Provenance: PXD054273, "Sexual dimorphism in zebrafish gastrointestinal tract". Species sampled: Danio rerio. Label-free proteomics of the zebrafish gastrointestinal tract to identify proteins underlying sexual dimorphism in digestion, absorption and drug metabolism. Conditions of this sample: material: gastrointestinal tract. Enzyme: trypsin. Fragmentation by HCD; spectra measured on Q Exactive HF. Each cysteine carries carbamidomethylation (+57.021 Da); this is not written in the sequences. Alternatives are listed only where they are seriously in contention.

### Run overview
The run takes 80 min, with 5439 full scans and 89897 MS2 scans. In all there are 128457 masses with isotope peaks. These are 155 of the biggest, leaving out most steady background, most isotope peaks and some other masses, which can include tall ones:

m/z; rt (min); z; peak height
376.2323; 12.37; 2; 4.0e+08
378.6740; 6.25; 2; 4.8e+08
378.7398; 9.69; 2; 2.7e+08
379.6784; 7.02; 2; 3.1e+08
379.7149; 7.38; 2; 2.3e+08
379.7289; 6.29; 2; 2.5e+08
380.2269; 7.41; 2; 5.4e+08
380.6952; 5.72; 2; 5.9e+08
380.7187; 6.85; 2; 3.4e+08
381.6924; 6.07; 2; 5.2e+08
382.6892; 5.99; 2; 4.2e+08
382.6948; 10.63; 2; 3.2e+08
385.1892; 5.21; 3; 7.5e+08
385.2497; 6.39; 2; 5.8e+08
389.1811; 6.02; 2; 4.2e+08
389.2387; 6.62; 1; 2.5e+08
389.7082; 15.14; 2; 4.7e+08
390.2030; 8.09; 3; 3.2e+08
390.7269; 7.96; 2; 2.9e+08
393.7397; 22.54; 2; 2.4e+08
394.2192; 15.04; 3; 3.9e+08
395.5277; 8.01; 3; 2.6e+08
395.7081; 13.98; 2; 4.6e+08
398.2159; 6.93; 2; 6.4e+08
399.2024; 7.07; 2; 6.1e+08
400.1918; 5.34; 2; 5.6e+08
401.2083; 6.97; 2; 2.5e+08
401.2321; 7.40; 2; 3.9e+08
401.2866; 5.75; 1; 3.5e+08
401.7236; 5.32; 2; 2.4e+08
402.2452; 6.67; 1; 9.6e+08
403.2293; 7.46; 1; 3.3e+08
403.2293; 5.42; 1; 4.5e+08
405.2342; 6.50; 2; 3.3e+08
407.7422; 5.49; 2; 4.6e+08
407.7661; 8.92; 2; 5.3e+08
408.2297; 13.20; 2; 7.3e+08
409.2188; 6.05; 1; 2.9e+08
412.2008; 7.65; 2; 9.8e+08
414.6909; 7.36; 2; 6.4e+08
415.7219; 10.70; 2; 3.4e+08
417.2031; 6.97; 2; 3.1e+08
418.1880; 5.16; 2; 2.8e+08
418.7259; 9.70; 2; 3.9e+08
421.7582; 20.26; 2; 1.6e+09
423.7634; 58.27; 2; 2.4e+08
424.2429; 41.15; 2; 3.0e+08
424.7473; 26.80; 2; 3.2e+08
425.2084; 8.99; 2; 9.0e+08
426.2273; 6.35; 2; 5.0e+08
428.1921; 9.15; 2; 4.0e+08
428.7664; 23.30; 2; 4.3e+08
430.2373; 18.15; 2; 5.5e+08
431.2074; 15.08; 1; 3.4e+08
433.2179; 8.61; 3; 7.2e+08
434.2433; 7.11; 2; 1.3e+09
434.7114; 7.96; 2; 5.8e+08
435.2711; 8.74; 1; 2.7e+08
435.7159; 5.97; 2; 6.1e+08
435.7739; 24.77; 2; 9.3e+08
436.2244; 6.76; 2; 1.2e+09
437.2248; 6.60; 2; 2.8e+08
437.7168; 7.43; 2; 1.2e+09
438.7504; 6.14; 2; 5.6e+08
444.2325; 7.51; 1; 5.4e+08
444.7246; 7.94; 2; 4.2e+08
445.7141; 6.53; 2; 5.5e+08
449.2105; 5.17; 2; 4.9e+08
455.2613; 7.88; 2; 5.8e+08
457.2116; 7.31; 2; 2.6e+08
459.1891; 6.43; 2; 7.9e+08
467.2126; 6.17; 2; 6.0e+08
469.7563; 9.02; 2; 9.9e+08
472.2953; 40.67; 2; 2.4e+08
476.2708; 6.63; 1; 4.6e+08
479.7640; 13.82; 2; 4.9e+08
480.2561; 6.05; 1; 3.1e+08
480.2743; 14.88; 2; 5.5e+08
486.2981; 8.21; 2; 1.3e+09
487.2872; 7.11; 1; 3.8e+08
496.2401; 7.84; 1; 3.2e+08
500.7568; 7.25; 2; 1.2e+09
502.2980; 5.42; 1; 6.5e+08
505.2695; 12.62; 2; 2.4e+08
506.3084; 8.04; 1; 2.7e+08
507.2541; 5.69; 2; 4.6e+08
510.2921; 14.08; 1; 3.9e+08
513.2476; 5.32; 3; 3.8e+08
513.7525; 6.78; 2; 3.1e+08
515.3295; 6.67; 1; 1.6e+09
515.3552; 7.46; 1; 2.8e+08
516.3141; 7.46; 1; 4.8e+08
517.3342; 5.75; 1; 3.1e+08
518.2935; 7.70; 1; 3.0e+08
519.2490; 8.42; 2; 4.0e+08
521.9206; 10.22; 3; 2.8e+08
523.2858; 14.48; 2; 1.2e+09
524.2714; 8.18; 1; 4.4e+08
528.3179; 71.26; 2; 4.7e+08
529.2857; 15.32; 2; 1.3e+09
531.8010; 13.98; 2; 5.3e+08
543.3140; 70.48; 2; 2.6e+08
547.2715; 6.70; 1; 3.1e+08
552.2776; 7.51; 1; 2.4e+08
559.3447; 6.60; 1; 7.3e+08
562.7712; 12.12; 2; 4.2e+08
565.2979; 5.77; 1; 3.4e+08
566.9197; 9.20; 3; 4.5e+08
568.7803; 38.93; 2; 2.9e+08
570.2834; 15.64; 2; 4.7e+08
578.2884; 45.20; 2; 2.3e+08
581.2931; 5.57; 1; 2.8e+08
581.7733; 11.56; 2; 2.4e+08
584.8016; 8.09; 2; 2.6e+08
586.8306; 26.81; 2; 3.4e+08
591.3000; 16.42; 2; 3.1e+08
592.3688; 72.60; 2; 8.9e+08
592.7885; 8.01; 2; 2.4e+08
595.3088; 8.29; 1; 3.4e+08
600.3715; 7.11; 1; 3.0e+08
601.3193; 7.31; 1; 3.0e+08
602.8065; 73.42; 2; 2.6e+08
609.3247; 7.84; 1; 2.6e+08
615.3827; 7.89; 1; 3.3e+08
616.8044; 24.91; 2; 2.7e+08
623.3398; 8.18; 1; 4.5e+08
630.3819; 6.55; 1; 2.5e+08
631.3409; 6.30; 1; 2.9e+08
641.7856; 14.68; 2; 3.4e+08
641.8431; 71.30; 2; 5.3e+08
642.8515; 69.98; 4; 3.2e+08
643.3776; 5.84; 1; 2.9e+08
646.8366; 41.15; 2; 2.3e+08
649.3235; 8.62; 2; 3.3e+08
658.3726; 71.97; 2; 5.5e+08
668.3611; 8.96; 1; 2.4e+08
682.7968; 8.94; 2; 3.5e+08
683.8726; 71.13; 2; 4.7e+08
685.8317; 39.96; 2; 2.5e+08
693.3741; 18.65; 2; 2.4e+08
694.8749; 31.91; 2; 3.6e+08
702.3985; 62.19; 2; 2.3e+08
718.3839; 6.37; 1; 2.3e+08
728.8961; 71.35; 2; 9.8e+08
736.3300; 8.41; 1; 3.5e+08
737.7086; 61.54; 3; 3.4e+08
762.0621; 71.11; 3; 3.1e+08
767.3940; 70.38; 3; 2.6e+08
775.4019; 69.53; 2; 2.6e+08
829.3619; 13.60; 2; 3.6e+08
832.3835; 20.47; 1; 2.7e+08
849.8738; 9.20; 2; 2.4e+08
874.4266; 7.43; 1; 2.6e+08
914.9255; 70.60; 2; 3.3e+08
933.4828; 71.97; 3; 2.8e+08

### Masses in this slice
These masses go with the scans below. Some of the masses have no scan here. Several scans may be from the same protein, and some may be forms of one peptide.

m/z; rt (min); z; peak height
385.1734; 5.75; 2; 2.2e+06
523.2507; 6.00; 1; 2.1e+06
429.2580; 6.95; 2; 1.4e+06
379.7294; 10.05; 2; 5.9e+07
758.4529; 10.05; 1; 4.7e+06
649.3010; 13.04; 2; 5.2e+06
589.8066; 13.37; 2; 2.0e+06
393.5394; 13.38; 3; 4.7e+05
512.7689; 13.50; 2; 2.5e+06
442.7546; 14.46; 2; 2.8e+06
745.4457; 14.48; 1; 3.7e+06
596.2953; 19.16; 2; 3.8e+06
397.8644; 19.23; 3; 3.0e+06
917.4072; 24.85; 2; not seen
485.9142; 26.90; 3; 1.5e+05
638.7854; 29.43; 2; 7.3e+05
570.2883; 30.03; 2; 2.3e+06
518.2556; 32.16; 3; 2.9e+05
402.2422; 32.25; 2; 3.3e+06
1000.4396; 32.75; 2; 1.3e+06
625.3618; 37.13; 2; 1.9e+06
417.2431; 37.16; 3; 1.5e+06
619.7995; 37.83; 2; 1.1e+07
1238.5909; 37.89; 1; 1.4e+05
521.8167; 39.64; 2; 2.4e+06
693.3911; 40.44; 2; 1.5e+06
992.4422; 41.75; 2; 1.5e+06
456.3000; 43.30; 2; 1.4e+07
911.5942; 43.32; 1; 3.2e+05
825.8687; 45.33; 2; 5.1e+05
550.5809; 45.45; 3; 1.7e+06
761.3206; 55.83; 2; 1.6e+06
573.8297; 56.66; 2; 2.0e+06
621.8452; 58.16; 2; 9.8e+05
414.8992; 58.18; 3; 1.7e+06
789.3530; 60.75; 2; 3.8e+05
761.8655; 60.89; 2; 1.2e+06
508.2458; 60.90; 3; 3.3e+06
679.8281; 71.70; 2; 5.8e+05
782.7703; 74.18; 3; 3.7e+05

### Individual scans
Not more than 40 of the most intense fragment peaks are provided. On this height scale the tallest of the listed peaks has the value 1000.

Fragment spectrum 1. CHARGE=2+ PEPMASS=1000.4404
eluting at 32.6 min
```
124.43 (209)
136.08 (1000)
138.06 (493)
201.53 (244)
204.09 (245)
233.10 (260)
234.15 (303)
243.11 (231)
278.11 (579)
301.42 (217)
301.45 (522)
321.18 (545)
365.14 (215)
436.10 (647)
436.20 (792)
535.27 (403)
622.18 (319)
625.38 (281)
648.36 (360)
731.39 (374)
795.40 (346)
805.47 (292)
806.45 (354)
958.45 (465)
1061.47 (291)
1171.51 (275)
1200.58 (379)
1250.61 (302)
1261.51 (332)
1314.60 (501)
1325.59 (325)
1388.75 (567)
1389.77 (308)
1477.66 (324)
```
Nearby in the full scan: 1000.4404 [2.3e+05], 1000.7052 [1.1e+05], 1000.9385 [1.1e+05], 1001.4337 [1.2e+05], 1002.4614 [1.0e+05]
What it could be: {"YNSGTYNNQYM[Oxidation]IVDSSK": 0.99}
From: Phospholipase B-like (plbd1a, B3DJ80)
Peak assignments:
Imm-Y	136.08
y2+	234.15
internal-NQ	243.11
b2+	278.11
y3+	321.18
b3+	365.14
y4+	436.20
y5+	535.27
y6+	648.36
y7+	795.40
y8+	958.45
y10+	1200.58
y11+	1314.60
y12+	1477.66

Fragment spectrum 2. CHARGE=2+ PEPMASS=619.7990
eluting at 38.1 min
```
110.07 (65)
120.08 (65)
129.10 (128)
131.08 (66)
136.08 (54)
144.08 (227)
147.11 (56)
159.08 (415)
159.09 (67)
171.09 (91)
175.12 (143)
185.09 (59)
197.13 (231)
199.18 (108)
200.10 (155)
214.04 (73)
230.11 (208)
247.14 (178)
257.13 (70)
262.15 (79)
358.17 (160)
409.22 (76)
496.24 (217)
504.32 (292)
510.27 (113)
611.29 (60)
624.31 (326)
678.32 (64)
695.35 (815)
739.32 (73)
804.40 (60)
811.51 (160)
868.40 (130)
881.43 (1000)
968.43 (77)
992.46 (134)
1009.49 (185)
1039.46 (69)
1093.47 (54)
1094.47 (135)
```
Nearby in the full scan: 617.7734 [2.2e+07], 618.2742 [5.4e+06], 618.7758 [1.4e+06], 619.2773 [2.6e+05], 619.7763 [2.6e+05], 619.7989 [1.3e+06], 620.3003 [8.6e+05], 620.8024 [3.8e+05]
What it could be: {"TGAQWANTFSR": 0.99}
From: Phospholipase B-like (plbd1a, B3DJ80)
Peak assignments:
Imm-F	120.08
a2+	131.08
b2+	159.08
Imm-W	159.09
y1+	175.12
internal-AQ	200.10
b3+	230.11
internal-GAQ	257.13
y2+	262.15
b4+	358.17
y3+	409.22
y8-H2O++	496.24
y4+	510.27
prec-NH3++	611.29
y5+	624.31
y6-NH3+	678.32
y6+	695.35
y7+	881.43
y8-NH3+	992.46
y8+	1009.49

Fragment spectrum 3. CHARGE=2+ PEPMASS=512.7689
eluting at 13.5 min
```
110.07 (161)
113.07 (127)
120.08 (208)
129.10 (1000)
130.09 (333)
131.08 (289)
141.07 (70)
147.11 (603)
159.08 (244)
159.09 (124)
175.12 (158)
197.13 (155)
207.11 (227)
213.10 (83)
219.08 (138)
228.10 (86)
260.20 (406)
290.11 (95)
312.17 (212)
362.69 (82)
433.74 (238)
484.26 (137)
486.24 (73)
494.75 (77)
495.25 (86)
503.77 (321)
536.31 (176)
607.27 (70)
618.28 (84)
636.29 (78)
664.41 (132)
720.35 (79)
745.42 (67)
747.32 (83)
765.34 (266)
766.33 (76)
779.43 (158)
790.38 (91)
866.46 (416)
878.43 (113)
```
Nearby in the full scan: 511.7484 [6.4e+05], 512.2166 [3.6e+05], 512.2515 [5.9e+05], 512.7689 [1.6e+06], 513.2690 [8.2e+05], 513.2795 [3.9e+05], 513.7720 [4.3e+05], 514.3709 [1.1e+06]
What it could be: {"GTSDKFELK": 0.99}
From: NAD(P)(+)--arginine ADP-ribosyltransferase (art4, E7F1D1)
Peak assignments:
Imm-F	120.08
y1-H2O+	129.10
y1-NH3+	130.09
a2+	131.08
b2-H2O+	141.07
y1+	147.11
b2+	159.08
b3-H2O+	228.10
y2+	260.20
y7++	433.74
y8++	484.26
prec-H2O++	503.77
y4+	536.31
b6+	636.29
y5+	664.41
b7+	765.34
y6+	779.43
y7+	866.46
b8+	878.43

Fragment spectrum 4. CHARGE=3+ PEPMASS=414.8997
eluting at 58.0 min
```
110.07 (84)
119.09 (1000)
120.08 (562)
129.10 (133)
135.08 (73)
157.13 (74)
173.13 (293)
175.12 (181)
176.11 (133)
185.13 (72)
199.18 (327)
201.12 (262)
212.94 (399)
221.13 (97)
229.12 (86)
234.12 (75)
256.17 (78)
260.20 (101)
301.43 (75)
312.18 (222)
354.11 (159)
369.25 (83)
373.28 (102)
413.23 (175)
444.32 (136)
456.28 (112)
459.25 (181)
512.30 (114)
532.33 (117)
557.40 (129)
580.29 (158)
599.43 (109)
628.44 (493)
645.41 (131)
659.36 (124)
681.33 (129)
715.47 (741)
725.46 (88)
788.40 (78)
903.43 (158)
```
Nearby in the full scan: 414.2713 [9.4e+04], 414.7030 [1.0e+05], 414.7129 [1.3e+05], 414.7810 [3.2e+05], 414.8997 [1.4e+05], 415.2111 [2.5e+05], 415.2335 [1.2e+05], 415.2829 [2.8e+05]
What it could be: {"ILLDEFVTHR": 0.99}
From: Alcohol dehydrogenase 6 (zgc:77938, Q6NZZ1)
Peak assignments:
Imm-H	110.07
Imm-F	120.08
y1+	175.12
a2+	199.18
y2+	312.18
y3+	413.23
y4+	512.30
y5+	659.36
y6+	788.40
y7+	903.43

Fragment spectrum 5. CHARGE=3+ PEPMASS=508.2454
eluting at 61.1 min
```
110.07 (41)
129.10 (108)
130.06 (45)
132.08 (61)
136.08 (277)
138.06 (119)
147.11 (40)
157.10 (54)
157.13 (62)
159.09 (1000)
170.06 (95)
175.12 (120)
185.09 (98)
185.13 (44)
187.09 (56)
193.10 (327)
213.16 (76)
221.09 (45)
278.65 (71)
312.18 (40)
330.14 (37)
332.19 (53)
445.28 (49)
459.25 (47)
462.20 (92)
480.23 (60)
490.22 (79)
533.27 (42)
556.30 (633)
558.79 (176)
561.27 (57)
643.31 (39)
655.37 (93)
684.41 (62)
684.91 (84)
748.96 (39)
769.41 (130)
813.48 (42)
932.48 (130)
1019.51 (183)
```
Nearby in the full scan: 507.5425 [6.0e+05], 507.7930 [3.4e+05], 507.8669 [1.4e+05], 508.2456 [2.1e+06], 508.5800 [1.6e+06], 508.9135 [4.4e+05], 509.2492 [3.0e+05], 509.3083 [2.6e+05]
What it could be: {"GYWPSYNVPFHR": 0.99}
From: Phospholipase B-like (plbd1a, B3DJ80)
Peak assignments:
Imm-H	110.07
Imm-Y	136.08
internal-PS-CO	157.10
Imm-W	159.09
y1+	175.12
internal-PS	185.09
a2+	193.10
b2+	221.09
y4++	278.65
y2+	312.18
y3+	459.25
internal-PSYN	462.20
y4+	556.30
y9++	558.79
internal-PSYNV	561.27
y10-NH3++	643.31
y5+	655.37
y6+	769.41
y7+	932.48
y8+	1019.51

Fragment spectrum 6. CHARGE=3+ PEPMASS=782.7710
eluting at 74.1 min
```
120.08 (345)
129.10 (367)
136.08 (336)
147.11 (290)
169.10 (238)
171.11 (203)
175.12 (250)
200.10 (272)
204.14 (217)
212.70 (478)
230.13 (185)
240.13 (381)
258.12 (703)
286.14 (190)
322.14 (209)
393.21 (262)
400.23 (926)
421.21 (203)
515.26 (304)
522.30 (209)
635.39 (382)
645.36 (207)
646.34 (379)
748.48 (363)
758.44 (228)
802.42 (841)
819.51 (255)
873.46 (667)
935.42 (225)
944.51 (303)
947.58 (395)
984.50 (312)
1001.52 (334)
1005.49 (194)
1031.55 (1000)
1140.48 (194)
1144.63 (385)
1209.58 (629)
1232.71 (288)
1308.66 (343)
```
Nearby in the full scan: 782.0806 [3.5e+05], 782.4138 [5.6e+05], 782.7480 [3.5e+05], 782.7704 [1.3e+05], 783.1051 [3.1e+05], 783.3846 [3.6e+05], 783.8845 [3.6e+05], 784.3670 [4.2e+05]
What it could be: {"IHTGLILAQLDGLQAGVNQWAK": 0.99}
From: Phospholipase B-like (plbd1a, B3DJ80)
Peak assignments:
y1-H2O+	129.10
y1+	147.11
internal-LDG	286.14
y4-NH3+	515.26
b5+	522.30
b6+	635.39
y5+	646.34
b7+	748.48
y7+	802.42
b8+	819.51
y8+	873.46
b9+	947.58
y9-NH3+	984.50
y9+	1001.52
b12+	1232.71

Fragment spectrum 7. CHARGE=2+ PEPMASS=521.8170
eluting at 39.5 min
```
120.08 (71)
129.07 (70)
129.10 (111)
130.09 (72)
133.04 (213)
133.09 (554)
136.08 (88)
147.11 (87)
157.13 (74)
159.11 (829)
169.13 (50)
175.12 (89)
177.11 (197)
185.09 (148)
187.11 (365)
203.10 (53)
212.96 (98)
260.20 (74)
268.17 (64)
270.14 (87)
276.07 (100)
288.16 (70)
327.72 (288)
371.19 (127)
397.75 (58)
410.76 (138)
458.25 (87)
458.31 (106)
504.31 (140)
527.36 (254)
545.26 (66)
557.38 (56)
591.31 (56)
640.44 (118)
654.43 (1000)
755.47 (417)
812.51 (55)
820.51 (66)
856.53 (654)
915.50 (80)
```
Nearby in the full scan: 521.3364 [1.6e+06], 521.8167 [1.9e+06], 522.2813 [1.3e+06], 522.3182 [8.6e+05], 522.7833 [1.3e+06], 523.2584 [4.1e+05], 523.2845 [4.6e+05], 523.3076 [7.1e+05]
What it could be: {"SVTTPVGIIR": 0.99}
From: Myeloid-associated differentiation marker homolog-like (zgc:77748, Q6P5K9)
Peak assignments:
a2+	159.11
internal-TT-H2O	185.09
b2+	187.11
internal-TT	203.10
b3-H2O+	270.14
b3+	288.16
y6++	327.72
b4-H2O+	371.19
y4+	458.31
y5+	557.38
y6+	654.43
y7+	755.47
y8+	856.53

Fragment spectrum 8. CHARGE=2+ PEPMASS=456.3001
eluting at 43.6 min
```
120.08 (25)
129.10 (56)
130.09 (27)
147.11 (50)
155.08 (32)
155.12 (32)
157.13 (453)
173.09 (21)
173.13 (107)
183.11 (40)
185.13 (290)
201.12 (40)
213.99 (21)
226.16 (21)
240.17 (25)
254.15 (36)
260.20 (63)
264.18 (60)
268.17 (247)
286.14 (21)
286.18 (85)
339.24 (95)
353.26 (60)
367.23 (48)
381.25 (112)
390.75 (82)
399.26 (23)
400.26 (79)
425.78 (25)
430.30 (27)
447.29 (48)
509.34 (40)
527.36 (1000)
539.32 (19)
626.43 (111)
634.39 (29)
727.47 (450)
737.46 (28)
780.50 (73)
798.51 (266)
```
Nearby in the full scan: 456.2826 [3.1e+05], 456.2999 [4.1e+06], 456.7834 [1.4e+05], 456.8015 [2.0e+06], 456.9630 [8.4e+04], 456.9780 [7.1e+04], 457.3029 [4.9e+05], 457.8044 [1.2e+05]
What it could be: {"LATVPGLLK": 0.99}
From: Myeloid-associated differentiation marker homolog-like (zgc:77748, Q6P5K9)
Peak assignments:
y1-H2O+	129.10
y1-NH3+	130.09
y1+	147.11
internal-PG	155.08
a2+	157.13
internal-AT	173.09
internal-TV-CO	173.13
internal-TV-H2O	183.11
b2+	185.13
internal-TV	201.12
internal-VPG	254.15
y2+	260.20
y5++	264.18
b3-H2O+	268.17
b3+	286.18
b4-H2O+	367.23
internal-PGLL	381.25
y8-H2O++	390.75
y4+	430.30
prec-H2O++	447.29
y5+	527.36
b6+	539.32
y6+	626.43
b7-H2O+	634.39
y7+	727.47
y8-H2O+	780.50
y8+	798.51

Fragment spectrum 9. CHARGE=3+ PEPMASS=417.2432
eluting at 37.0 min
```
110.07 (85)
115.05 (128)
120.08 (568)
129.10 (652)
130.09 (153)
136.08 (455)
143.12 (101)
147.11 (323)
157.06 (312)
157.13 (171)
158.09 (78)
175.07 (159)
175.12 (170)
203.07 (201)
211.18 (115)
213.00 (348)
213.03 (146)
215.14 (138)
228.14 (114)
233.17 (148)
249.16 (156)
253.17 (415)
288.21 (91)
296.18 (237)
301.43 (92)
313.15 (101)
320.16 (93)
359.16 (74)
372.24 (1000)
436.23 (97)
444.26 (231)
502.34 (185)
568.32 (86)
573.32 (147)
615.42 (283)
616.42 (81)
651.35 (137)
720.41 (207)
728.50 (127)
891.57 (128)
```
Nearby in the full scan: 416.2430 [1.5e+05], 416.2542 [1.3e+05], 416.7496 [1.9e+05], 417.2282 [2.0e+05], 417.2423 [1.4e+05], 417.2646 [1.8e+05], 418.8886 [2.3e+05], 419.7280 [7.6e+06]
What it could be: {"SDGVYIINLKK": 0.99}
From: Small ribosomal subunit protein uS2 (rpsa, Q803F6)
Peak assignments:
y1-H2O+	129.10
y1-NH3+	130.09
Imm-Y	136.08
y1+	147.11
a2+	175.07
b2+	203.07
internal-GVY	320.16
b4+	359.16
y4+	502.34
y10-NH3++	573.32
y5+	615.42
y6+	728.50
y7+	891.57

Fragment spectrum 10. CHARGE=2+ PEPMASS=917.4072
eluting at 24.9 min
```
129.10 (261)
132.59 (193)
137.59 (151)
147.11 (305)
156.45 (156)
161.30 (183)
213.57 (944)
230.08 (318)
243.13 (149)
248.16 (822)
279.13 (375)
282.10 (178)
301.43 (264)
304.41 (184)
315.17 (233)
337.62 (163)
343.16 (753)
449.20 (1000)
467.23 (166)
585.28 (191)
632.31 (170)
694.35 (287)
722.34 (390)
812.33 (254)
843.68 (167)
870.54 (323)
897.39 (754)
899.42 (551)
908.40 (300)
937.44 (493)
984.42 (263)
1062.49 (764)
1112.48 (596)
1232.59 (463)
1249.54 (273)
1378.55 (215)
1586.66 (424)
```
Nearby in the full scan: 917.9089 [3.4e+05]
What it could be: {"NDLLEHGASPGGCYDTK": 0.99}
From: Phospholipase B-like (plbd1a, B3DJ80)
Peak assignments:
y1-H2O+	129.10
y1+	147.11
b2+	230.08
internal-LE	243.13
y2+	248.16
a3+	315.17
b3+	343.16
b5+	585.28
b6+	722.34
y8+	897.39
prec-H2O++	908.40
b9+	937.44
y9+	984.42
y11+	1112.48
y12+	1249.54
y13+	1378.55
b15+	1586.66

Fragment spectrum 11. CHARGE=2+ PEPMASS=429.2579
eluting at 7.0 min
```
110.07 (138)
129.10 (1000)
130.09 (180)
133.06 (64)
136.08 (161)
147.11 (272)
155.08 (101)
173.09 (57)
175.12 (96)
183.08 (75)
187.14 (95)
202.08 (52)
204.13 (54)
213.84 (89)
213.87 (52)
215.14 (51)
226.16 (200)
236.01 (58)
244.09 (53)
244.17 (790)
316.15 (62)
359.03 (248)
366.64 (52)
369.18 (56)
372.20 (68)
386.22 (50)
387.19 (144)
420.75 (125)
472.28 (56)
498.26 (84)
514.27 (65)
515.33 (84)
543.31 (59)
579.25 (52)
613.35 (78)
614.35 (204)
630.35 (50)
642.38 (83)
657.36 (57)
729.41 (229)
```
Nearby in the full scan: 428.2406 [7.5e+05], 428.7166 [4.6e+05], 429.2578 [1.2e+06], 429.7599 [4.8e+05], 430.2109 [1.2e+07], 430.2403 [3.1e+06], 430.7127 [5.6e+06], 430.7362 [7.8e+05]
What it could be: {"KSVEAVPK": 0.98}
From: Alcohol dehydrogenase 6 (zgc:77938, Q6NZZ1)
Peak assignments:
y1-H2O+	129.10
y1-NH3+	130.09
y1+	147.11
y2-H2O+	226.16
y2+	244.17
internal-SVE	316.15
internal-SVEA	387.19
prec-NH3++	420.75
b5-NH3+	498.26
y5+	543.31
b6+	614.35
y6+	642.38
y7+	729.41

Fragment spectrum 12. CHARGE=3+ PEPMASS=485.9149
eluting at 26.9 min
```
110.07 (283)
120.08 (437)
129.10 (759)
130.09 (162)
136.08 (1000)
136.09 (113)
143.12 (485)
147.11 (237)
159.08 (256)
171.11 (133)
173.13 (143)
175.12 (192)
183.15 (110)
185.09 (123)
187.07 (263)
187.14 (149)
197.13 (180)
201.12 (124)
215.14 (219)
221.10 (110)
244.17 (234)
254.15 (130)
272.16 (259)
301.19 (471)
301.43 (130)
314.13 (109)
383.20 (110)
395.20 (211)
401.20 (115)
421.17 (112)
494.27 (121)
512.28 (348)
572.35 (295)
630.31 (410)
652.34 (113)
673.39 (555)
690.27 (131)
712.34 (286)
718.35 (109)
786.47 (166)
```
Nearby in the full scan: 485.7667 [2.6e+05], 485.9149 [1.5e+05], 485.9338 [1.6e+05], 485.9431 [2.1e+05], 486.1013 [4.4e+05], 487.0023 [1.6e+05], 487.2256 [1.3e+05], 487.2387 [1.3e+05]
What it could be: no peptide assigned

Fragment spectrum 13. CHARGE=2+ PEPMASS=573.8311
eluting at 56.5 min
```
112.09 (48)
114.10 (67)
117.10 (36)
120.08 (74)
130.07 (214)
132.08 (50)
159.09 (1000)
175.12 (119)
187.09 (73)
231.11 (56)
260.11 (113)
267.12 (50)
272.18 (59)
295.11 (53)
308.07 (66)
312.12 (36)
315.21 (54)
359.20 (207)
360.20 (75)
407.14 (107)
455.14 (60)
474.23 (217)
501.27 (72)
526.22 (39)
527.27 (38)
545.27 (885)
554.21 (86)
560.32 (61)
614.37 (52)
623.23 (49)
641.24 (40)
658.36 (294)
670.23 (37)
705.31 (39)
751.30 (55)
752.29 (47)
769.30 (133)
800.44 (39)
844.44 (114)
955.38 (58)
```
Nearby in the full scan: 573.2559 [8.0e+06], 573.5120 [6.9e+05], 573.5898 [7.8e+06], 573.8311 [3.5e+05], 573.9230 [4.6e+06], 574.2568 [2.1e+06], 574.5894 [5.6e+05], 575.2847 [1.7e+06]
What it could be: {"AVPEYIVSLR": 0.25}
From: Endoribonuclease LACTB2 (lactb2, Q6NYF0), if the peptide is right
Peak assignments:
Imm-R-NH3	112.09
y1+	175.12

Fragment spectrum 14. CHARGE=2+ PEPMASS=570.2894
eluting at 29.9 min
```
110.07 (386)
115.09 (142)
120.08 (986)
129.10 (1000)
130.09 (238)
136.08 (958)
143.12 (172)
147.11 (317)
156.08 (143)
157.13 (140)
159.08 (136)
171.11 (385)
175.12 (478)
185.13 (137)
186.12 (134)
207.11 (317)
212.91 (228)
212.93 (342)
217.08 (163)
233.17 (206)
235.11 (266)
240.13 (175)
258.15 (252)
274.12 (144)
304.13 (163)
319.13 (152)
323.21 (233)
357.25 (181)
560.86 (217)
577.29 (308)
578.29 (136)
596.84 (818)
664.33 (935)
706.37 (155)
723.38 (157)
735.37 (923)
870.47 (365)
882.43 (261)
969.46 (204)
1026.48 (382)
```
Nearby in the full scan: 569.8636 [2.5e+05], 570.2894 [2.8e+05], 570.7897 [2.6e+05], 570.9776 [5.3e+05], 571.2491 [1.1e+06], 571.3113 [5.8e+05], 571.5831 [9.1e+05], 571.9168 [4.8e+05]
What it could be: {"LGSFASSSLDR": 0.99}
From: NAD(P)(+)--arginine ADP-ribosyltransferase (art4, E7F1D1)
Peak assignments:
Imm-F	120.08
a2+	143.12
internal-AS	159.08
b2+	171.11
y1+	175.12
internal-SF-CO	207.11
internal-SF	235.11
b3-H2O+	240.13
b3+	258.15
y5+	577.29
y6+	664.33
y7+	735.37
y8+	882.43
y9+	969.46
y10+	1026.48

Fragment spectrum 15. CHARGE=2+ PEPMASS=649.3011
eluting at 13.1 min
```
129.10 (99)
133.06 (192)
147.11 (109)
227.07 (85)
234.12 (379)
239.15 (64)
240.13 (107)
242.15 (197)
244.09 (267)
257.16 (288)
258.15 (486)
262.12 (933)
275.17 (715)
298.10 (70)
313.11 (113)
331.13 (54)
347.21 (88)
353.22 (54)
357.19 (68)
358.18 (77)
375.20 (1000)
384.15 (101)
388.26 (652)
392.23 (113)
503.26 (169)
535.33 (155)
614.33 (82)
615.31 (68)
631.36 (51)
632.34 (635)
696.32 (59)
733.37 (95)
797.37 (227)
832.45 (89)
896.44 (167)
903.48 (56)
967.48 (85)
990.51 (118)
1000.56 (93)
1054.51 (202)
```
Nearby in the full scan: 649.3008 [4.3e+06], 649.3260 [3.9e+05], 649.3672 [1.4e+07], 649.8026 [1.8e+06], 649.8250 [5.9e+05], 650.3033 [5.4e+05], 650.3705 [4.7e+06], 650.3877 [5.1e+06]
What it could be: {"DQSAVTDM[Oxidation]SSLK": 0.99}
From: Phospholipase B-like (plbd1a, B3DJ80)
Peak assignments:
y1-H2O+	129.10
y1+	147.11
b2-NH3+	227.07
b2+	244.09
b3-H2O+	313.11
b3+	331.13
b4-H2O+	384.15
y6+	696.32
y7-CH4SO+	733.37
y7+	797.37
y8-CH4SO+	832.45
y8+	896.44
y9-CH4SO+	903.48
y9+	967.48
y10-CH4SO+	990.51
y10+	1054.51

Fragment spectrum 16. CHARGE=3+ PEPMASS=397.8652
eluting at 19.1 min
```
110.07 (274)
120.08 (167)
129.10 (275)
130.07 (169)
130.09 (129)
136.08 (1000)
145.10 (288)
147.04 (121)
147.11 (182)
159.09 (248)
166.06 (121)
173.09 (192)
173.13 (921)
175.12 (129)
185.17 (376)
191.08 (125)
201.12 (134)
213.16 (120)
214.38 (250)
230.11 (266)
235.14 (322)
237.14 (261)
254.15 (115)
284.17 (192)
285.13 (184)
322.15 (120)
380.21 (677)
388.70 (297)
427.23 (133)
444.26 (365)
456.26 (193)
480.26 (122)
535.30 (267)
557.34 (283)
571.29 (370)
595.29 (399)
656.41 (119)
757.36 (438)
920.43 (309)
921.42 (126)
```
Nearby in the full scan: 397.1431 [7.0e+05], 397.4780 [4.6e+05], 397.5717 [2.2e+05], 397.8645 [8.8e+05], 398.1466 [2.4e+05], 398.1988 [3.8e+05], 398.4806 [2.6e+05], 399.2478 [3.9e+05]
What it could be: {"ATVYWDATHK": 0.99}
From: Phospholipase B-like (plbd1a, B3DJ80)
Peak assignments:
Imm-H	110.07
y1-H2O+	129.10
y1-NH3+	130.09
Imm-Y	136.08
a2+	145.10
y1+	147.11
Imm-W	159.09
b2+	173.09
b3-H2O+	254.15
y2+	284.17
y4+	456.26
y5+	571.29
y6+	757.36
y7+	920.43

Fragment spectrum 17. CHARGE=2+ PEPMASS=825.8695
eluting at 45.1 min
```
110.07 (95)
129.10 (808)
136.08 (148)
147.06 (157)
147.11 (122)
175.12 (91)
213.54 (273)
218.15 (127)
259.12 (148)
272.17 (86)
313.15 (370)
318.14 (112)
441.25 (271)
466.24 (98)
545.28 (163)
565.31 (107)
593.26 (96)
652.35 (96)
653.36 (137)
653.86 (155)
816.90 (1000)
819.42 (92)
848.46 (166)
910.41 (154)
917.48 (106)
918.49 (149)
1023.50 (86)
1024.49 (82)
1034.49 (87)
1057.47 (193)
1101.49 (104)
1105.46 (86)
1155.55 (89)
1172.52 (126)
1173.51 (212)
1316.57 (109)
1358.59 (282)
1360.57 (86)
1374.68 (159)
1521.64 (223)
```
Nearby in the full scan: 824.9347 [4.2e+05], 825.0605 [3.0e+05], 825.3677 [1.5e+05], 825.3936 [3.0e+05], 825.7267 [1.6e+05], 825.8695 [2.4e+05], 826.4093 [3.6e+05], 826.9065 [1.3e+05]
What it could be: {"KYGEDFSYDLCPR at M+1": 0.99}
From: Phospholipase B-like (plbd1a, B3DJ80)
Peak assignments:
Imm-Y	136.08
y1+	175.12
y2+	272.17
y4+	545.28
b5+	593.26
y7+	910.41
y8+	1057.47
b9+	1105.46
y9+	1172.52
y11+	1358.59
b11-H2O+	1360.57
y12+	1521.64

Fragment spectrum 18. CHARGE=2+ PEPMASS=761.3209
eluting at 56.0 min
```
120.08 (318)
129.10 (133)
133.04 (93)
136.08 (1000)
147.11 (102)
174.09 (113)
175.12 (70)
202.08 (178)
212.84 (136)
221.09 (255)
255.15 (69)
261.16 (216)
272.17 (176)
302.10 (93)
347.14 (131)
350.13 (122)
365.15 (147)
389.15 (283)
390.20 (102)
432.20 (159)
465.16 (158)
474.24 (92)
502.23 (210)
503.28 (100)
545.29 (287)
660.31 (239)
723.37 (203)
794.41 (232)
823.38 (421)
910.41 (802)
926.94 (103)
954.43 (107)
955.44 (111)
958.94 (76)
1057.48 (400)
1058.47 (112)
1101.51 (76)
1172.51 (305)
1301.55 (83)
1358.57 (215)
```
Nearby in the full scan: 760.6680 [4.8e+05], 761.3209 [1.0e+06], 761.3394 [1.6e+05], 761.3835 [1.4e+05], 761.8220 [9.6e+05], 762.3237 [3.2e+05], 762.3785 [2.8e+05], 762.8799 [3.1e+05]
What it could be: {"YGEDFSYDLCPR": 0.99}
From: Phospholipase B-like (plbd1a, B3DJ80)
Peak assignments:
Imm-F	120.08
Imm-C(cam)	133.04
Imm-Y	136.08
y1+	175.12
b2+	221.09
y2-NH3+	255.15
y2+	272.17
internal-GED	302.10
b3+	350.13
internal-DLC	389.15
y3+	432.20
b4+	465.16
y4+	545.29
y5+	660.31
y6+	823.38
y7+	910.41
y8+	1057.48
y9+	1172.51
y10+	1301.55
y11+	1358.57

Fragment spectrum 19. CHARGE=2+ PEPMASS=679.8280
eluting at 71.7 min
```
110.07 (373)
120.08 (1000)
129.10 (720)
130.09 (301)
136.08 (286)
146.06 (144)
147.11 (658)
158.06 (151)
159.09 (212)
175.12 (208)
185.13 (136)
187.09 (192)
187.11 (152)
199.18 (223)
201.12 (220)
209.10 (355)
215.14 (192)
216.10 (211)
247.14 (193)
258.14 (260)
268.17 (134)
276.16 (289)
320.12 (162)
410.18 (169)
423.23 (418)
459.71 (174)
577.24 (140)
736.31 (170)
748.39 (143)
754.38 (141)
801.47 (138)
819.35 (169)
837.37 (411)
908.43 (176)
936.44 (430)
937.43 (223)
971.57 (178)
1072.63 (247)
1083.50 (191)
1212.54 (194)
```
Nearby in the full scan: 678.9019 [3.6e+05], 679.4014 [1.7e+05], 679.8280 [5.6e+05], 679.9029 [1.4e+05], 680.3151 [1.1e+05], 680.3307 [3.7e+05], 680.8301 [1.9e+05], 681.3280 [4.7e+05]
What it could be: {"M[Oxidation]INT[Dehydrated]FMTVFEK": 0.75, "MINT[Dehydrated]FM[Oxidation]TVFEK": 0.05}
The peaks do not settle the modification site.
From: glucuronosyltransferase (ugt1ab, F1R1P2), if the peptide is right
Peak assignments, taking the likeliest candidate:
Imm-F	120.08
y1-H2O+	129.10
y1-NH3+	130.09
y1+	147.11
internal-TV	201.12
internal-VF	247.14
y2-H2O+	258.14
y2+	276.16
y3+	423.23
b6+	736.31
y6+	754.38
b7-H2O+	819.35
b7+	837.37
b8+	936.44
b9+	1083.50
b10+	1212.54

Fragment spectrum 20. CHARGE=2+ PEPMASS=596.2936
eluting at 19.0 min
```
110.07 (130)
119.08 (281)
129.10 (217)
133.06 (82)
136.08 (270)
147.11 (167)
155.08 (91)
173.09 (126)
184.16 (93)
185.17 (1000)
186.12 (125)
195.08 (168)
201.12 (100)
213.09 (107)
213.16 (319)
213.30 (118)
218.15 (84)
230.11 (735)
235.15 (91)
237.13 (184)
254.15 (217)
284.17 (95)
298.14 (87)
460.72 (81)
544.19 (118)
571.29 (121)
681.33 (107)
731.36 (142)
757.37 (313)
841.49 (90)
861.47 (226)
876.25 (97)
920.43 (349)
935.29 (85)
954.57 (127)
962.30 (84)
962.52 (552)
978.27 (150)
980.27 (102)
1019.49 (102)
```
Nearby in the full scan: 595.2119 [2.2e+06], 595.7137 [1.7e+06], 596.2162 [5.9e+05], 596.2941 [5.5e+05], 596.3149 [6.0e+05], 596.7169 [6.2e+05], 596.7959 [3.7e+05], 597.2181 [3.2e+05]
The same neutral mass as scan 16, at another charge and at about the same time. The peaks in common include that scan's b2+, y1+, y2+, y5+, y6+ and y7+.
What it could be: {"ATVYWDATHK": 0.99}
From: Phospholipase B-like (plbd1a, B3DJ80)
Peak assignments:
Imm-H	110.07
y1-H2O+	129.10
Imm-Y	136.08
y1+	147.11
b2-H2O+	155.08
b2+	173.09
b3-H2O+	254.15
y2+	284.17
y7++	460.72
y5+	571.29
y6+	757.37
y7+	920.43
y8+	1019.49

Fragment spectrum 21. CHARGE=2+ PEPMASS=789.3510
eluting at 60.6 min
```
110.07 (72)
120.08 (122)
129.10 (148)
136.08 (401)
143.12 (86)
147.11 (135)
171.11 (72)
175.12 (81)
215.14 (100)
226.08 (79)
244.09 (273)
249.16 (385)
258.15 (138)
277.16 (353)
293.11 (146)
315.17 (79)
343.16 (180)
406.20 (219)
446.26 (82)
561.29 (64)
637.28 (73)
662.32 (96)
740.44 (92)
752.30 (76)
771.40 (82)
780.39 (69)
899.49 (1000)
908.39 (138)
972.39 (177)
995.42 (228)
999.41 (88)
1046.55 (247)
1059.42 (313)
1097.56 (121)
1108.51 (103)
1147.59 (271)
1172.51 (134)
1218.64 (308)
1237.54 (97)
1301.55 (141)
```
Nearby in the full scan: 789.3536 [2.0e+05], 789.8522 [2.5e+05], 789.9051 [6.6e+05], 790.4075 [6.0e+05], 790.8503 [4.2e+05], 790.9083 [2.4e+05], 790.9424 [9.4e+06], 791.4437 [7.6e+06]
What it could be: {"IYELSGYDEM[Oxidation]WR": 0.99}
From: Phospholipase B-like (plbd1a, B3DJ80)
Peak assignments:
Imm-Y	136.08
y1+	175.12
a2+	249.16
internal-LSG	258.15
b2+	277.16
b3+	406.20
y4+	637.28
y5+	752.30
y7-CH4SO+	908.39
y7+	972.39
y8-CH4SO+	995.42
y8+	1059.42
y9-CH4SO+	1108.51
y9+	1172.51
y10+	1301.55
Probable second peptide in the scan: SSSVATFPGLADAVEK [z=2] - y1+ 147.11, y4+ 446.26, y5+ 561.29, y9+ 899.49, y10+ 1046.55, y11+ 1147.59, y12+ 1218.64

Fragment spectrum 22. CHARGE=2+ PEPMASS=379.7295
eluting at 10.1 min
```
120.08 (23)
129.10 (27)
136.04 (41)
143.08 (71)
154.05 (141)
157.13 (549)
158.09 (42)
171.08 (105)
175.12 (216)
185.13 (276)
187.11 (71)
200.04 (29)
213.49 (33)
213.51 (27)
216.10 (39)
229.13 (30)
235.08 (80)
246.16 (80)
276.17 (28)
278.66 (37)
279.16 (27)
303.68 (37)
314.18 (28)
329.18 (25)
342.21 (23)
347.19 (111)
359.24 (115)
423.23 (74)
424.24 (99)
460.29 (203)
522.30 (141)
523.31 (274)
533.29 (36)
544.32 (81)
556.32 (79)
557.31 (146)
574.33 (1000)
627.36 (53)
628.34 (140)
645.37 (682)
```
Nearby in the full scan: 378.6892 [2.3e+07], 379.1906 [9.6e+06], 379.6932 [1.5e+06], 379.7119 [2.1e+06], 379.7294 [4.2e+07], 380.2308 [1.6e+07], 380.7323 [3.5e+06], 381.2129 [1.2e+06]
What it could be: {"LANTLAR": 0.99}
From: Phospholipase B-like (plbd1a, B3DJ80)
Peak assignments:
a2+	157.13
y1-NH3+	158.09
y1+	175.12
b2+	185.13
internal-NT	216.10
y2-NH3+	229.13
y2+	246.16
y5-H2O++	278.66
y5-NH3++	279.16
y6-H2O++	314.18
internal-NTL	329.18
y3-NH3+	342.21
y3+	359.24
y4+	460.29
y5-H2O+	556.32
y5-NH3+	557.31
y5+	574.33
y6-H2O+	627.36
y6-NH3+	628.34
y6+	645.37

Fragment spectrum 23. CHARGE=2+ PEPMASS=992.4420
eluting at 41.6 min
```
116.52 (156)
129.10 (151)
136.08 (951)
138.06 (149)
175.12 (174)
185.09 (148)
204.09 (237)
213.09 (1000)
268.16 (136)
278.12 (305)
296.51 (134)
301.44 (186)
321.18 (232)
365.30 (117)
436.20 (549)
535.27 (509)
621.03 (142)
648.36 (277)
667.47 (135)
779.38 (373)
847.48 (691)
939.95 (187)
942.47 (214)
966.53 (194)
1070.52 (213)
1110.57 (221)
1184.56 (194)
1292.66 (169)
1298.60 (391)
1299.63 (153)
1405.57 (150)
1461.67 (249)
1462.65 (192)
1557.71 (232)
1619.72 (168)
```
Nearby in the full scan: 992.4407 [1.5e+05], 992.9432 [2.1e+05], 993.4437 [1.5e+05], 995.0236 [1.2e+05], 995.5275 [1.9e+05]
Relative to scan 1, this peptide measures about 16.00 Da lighter. Recurring here: scan 1's b2+, y3+, y4+, y5+ and y6+. Moved by the same mass: scan 1's y7+ to 779.38, y8+ to 942.47, y10+ to 1184.56, y11+ to 1298.60, y12+ to 1461.67.
What it could be: {"YNSGTYNNQYMIVDSSK": 0.99}
From: Phospholipase B-like (plbd1a, B3DJ80)
Peak assignments:
y1-H2O+	129.10
Imm-Y	136.08
b2+	278.12
y3+	321.18
y4+	436.20
y5+	535.27
y6+	648.36
y7+	779.38
y8+	942.47
y9+	1070.52
y10+	1184.56
y11+	1298.60
y12+	1461.67
y14+	1619.72

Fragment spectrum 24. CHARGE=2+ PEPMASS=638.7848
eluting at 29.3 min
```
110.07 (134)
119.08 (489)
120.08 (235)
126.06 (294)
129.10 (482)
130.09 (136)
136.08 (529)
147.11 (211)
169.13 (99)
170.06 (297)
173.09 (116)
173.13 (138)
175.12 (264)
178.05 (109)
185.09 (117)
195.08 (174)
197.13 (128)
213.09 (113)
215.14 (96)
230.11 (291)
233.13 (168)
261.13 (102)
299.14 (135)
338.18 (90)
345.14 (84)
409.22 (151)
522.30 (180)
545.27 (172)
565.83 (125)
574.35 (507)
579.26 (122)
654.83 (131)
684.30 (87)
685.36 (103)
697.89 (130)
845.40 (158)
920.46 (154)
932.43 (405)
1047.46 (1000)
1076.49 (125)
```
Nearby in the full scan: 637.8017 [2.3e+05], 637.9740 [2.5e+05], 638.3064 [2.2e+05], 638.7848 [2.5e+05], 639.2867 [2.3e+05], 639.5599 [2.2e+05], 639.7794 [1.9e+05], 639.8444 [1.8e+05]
What it could be: {"TQDSCYLAYR": 0.99}
From: NAD(P)(+)--arginine ADP-ribosyltransferase (art4, E7F1D1)
Peak assignments:
Imm-Y	136.08
y1+	175.12
b2-NH3+	213.09
b2+	230.11
y2+	338.18
b3+	345.14
y3+	409.22
y4+	522.30
y9-H2O++	579.26
y5+	685.36
y6+	845.40
y7+	932.43
y8+	1047.46

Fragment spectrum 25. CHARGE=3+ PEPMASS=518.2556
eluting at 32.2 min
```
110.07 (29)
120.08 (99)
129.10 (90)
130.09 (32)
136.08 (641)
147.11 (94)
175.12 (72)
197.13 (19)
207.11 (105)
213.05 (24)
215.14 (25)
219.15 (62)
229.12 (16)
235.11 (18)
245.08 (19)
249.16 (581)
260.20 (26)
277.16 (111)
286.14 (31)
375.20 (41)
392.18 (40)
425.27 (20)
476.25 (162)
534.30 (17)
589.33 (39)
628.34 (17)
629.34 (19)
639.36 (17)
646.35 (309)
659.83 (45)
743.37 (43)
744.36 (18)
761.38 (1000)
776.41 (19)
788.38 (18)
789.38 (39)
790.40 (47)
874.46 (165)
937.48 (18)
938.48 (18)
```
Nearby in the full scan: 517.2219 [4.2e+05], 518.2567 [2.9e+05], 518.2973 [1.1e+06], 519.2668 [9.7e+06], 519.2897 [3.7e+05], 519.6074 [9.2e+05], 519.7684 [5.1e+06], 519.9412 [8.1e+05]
What it could be: {"SFDELNAHVDHIR": 0.70}
From: glucuronosyltransferase (ugt1ab, F1R1P2), if the peptide is right
Peak assignments:
Imm-H	110.07
Imm-F	120.08
y1+	175.12
a2+	207.11
b2+	235.11
y3+	425.27
y5+	639.36
y11++	659.83
y6+	776.41

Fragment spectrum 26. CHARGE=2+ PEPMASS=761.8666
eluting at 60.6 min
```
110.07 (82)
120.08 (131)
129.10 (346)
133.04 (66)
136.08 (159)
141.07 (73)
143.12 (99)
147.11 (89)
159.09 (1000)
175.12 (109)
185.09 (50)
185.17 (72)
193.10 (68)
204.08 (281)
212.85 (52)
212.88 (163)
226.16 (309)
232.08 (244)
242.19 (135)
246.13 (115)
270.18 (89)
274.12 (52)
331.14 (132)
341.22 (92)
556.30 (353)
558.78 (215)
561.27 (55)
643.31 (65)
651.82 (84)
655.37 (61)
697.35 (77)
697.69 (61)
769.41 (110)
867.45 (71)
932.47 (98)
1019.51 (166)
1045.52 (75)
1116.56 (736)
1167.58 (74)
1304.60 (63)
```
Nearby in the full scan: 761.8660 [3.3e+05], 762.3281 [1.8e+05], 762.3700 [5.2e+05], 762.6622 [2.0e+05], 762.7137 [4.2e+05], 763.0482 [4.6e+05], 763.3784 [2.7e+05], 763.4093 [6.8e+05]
Same neutral mass as scan 5, at another charge and at about the same time. Recurring here: that scan's y1+, y4+, y5+, y6+, y7+, y8+ and y9++.
What it could be: {"GYWPSYNVPFHR": 0.99}
From: Phospholipase B-like (plbd1a, B3DJ80)
Peak assignments:
Imm-H	110.07
Imm-F	120.08
Imm-Y	136.08
Imm-W	159.09
y1+	175.12
internal-PS	185.09
a2+	193.10
y4+	556.30
y9++	558.78
internal-PSYNV	561.27
y10-NH3++	643.31
y10++	651.82
y5+	655.37
y6+	769.41
y7+	932.47
y8+	1019.51
y9+	1116.56

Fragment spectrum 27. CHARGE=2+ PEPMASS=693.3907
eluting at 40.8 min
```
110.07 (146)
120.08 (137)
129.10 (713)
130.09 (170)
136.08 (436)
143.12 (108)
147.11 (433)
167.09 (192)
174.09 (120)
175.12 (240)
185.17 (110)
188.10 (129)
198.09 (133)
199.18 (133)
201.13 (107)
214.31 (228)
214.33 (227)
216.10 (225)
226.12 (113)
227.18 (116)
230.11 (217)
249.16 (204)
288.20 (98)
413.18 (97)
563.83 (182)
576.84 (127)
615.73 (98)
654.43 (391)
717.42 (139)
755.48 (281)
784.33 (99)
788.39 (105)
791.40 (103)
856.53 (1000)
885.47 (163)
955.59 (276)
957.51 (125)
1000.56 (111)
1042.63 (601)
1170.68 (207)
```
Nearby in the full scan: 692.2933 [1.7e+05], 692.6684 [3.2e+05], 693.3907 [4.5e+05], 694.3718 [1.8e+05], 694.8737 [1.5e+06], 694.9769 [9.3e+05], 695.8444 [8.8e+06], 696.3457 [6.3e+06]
Relative to scan 7, this peptide measures about 343.15 Da heavier. The peaks in common include that scan's y6+, y7+ and y8+.
What it could be: {"NTQSVTTPVGIIR": 0.99}
From: Myeloid-associated differentiation marker homolog-like (zgc:77748, Q6P5K9)
Peak assignments:
y1+	175.12
a2+	188.10
b2-H2O+	198.09
internal-II-CO	199.18
internal-VT	201.13
b2+	216.10
internal-II	227.18
internal-TQ	230.11
y2+	288.20
b4-H2O+	413.18
y11-H2O++	576.84
y6+	654.43
y7+	755.48
y8+	856.53
y9+	955.59
y10+	1042.63
y11+	1170.68

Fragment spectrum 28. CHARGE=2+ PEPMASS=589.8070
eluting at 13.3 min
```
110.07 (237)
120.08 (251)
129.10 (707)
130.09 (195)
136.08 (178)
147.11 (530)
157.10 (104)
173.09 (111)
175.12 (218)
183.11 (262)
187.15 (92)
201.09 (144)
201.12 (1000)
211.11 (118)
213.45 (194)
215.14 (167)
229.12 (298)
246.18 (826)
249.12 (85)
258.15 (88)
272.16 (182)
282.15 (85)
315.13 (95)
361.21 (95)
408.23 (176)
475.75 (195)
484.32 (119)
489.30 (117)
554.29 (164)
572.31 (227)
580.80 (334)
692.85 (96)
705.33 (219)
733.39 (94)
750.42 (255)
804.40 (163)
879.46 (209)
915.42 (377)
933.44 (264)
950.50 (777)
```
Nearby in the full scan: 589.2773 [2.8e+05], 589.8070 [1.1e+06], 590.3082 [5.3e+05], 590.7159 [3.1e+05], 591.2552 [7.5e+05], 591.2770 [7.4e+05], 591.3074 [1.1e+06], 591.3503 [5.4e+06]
What it could be: {"EVAENFKDVK": 0.99}
From: Isocitrate dehydrogenase [NAD] subunit, mitochondrial (idh3a, Q6NV33)
Peak assignments:
Imm-F	120.08
y1-H2O+	129.10
y1-NH3+	130.09
y1+	147.11
a2+	201.12
b2-H2O+	211.11
b2+	229.12
y2+	246.18
a3+	272.16
b3-H2O+	282.15
internal-AEN	315.13
y3+	361.21
y8++	475.75
y4+	489.30
prec-H2O++	580.80
y6-NH3+	733.39
y6+	750.42
y7+	879.46
b8-H2O+	915.42
b8+	933.44
y8+	950.50

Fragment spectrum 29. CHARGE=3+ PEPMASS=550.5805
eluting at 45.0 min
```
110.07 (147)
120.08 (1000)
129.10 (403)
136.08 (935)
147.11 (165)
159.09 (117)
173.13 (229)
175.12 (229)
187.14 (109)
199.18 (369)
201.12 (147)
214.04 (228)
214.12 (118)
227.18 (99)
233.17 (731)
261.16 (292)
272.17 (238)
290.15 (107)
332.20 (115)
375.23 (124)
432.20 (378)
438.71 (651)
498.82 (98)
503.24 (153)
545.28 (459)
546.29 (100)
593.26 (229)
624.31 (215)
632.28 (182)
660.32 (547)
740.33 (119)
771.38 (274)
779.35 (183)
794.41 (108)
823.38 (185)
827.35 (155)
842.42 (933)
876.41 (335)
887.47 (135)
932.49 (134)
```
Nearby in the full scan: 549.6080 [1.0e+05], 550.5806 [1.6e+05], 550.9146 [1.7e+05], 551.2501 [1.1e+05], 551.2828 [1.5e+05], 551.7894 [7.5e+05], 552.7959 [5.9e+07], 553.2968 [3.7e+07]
Compared with scan 18, the neutral mass is about 128.09 Da heavier. Recurring here: scan 18's y1+, y2+, y3+, y4+, y5+ and y6+. Moved by the same mass: scan 18's b4+ to 593.26 (b5+ here).
What it could be: {"KYGEDFSYDLCPR": 0.99}
From: Phospholipase B-like (plbd1a, B3DJ80)
Peak assignments:
Imm-F	120.08
Imm-Y	136.08
y1+	175.12
y2+	272.17
y3+	432.20
y4+	545.28
b5+	593.26
y5+	660.32
b6+	740.33
y6+	823.38
b7+	827.35

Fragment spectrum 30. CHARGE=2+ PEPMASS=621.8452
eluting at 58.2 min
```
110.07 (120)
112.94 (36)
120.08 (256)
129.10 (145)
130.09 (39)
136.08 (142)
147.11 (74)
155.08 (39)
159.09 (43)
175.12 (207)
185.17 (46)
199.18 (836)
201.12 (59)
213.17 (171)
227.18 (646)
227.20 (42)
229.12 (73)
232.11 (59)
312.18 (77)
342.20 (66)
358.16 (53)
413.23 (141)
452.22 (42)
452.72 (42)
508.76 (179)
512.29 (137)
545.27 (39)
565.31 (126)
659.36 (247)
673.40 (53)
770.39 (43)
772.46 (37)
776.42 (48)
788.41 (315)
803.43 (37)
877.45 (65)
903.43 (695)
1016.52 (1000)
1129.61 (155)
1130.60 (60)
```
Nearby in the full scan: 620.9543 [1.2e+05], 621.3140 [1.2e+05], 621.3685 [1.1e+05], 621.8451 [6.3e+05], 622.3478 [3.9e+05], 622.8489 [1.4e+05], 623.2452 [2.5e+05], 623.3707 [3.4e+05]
The same neutral mass as scan 4, in a different charge state and at about the same time. Recurring here: that scan's y1+, y2+, y3+, y4+, y5+, y6+ and y7+.
What it could be: {"ILLDEFVTHR": 0.99}
From: Alcohol dehydrogenase 6 (zgc:77938, Q6NZZ1)
Peak assignments:
Imm-H	110.07
Imm-F	120.08
y1+	175.12
a2+	199.18
internal-VT	201.12
b2+	227.18
internal-LD	229.12
y2+	312.18
internal-LLD	342.20
internal-LDE	358.16
y3+	413.23
y7++	452.22
y7++ 13C	452.72
y8++	508.76
y4+	512.29
y9++	565.31
y5+	659.36
y6-H2O+	770.39
y6+	788.41
y7+	903.43
y8+	1016.52
y9+	1129.61

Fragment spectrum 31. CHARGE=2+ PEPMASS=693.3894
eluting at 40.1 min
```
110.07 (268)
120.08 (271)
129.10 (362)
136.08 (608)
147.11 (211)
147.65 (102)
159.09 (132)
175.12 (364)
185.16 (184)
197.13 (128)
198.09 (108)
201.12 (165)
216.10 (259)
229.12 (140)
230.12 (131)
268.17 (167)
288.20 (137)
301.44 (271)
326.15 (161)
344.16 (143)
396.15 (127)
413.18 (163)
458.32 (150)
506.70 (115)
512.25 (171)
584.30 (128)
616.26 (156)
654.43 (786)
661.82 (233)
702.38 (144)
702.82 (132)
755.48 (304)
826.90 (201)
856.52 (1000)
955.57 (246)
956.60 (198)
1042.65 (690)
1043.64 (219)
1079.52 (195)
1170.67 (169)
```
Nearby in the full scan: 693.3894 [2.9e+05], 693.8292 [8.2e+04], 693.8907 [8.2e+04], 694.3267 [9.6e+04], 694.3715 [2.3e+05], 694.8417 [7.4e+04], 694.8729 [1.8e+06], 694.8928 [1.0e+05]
The same precursor as scan 27. The peaks in common include that scan's b2+, y1+, y2+, y6+, y7+, y8+ and y11+.
What it could be: {"NTQSVTTPVGIIR": 0.99}
From: Myeloid-associated differentiation marker homolog-like (zgc:77748, Q6P5K9)
Peak assignments:
y1+	175.12
internal-PV	197.13
b2-H2O+	198.09
internal-VT	201.12
b2+	216.10
internal-TQ	230.12
y2+	288.20
b3-H2O+	326.15
b3+	344.16
b4-H2O+	413.18
y4+	458.32
b5-H2O+	512.25
y6+	654.43
y7+	755.48
y8+	856.52
y11+	1170.67

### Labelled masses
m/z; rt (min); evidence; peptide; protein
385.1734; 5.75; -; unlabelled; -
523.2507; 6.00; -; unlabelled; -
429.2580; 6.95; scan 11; KSVEAVPK; Alcohol dehydrogenase 6 (Q6NZZ1)
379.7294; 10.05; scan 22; LANTLAR; plbd1a
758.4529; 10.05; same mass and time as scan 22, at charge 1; LANTLAR; plbd1a
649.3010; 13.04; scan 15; DQSAVTDM[Oxidation]SSLK; plbd1a
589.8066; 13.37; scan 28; EVAENFKDVK; idh3a
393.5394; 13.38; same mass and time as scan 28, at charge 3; EVAENFKDVK; idh3a
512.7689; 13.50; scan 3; GTSDKFELK; art4
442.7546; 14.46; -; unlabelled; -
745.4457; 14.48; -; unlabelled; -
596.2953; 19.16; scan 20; ATVYWDATHK; plbd1a
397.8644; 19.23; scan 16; ATVYWDATHK; plbd1a
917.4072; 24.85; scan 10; NDLLEHGASPGGCYDTK; plbd1a
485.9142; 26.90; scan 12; unlabelled; -
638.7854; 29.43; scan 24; TQDSCYLAYR; art4
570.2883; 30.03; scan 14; LGSFASSSLDR; art4
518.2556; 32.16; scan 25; SFDELNAHVDHIR (uncertain); ugt1ab, if the peptide is right
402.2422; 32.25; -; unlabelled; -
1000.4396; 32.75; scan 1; YNSGTYNNQYM[Oxidation]IVDSSK; plbd1a
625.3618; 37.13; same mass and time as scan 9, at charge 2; SDGVYIINLKK; rpsa
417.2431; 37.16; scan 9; SDGVYIINLKK; rpsa
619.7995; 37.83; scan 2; TGAQWANTFSR; plbd1a
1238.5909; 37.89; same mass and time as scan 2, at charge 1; TGAQWANTFSR; plbd1a
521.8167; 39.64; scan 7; SVTTPVGIIR; Myeloid-associated differentiation marker homolog-like (Q6P5K9)
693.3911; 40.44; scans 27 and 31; NTQSVTTPVGIIR; Myeloid-associated differentiation marker homolog-like (Q6P5K9)
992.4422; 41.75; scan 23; YNSGTYNNQYMIVDSSK; plbd1a
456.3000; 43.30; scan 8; LATVPGLLK; Myeloid-associated differentiation marker homolog-like (Q6P5K9)
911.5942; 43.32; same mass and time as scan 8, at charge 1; LATVPGLLK; Myeloid-associated differentiation marker homolog-like (Q6P5K9)
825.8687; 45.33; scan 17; KYGEDFSYDLCPR at M+1; plbd1a
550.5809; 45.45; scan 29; KYGEDFSYDLCPR; plbd1a
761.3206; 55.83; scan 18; YGEDFSYDLCPR; plbd1a
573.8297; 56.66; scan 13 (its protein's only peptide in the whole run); AVPEYIVSLR (only a guess); lactb2, if the peptide is right (rests on one peptide)
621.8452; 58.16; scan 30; ILLDEFVTHR; Alcohol dehydrogenase 6 (Q6NZZ1)
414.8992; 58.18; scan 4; ILLDEFVTHR; Alcohol dehydrogenase 6 (Q6NZZ1)
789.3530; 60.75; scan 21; IYELSGYDEM[Oxidation]WR; plbd1a
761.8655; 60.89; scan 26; GYWPSYNVPFHR; plbd1a
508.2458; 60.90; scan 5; GYWPSYNVPFHR; plbd1a
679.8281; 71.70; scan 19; M[Oxidation]INT[Dehydrated]FMTVFEK (uncertain); ugt1ab, if the peptide is right
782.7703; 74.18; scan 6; IHTGLILAQLDGLQAGVNQWAK; plbd1a

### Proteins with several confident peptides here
- Scans 1, 2, 5, 6, 10, 15, 16, 17, 18, 20, 21, 22, 23, 26 and 29: 11 peptides of Phospholipase B-like (plbd1a, B3DJ80). These scans cover residues 25-34, 143-164, 311-345, 379-390, 392-416, 423-434 and 460-476 of its 535 residues.
- Scans 3, 14 and 24: 3 peptides of NAD(P)(+)--arginine ADP-ribosyltransferase (art4, E7F1D1). These scans cover residues 145-163 and 169-179 of its 282 residues.
- Scans 4, 11 and 30: 2 peptides of Alcohol dehydrogenase 6 (zgc:77938, Q6NZZ1). These scans cover residues 327-334 and 344-353 of its 378 residues.
- Scans 7, 8, 27 and 31: 3 peptides of Myeloid-associated differentiation marker homolog-like (zgc:77748, Q6P5K9). These scans cover residues 5-17 and 141-149 of its 288 residues.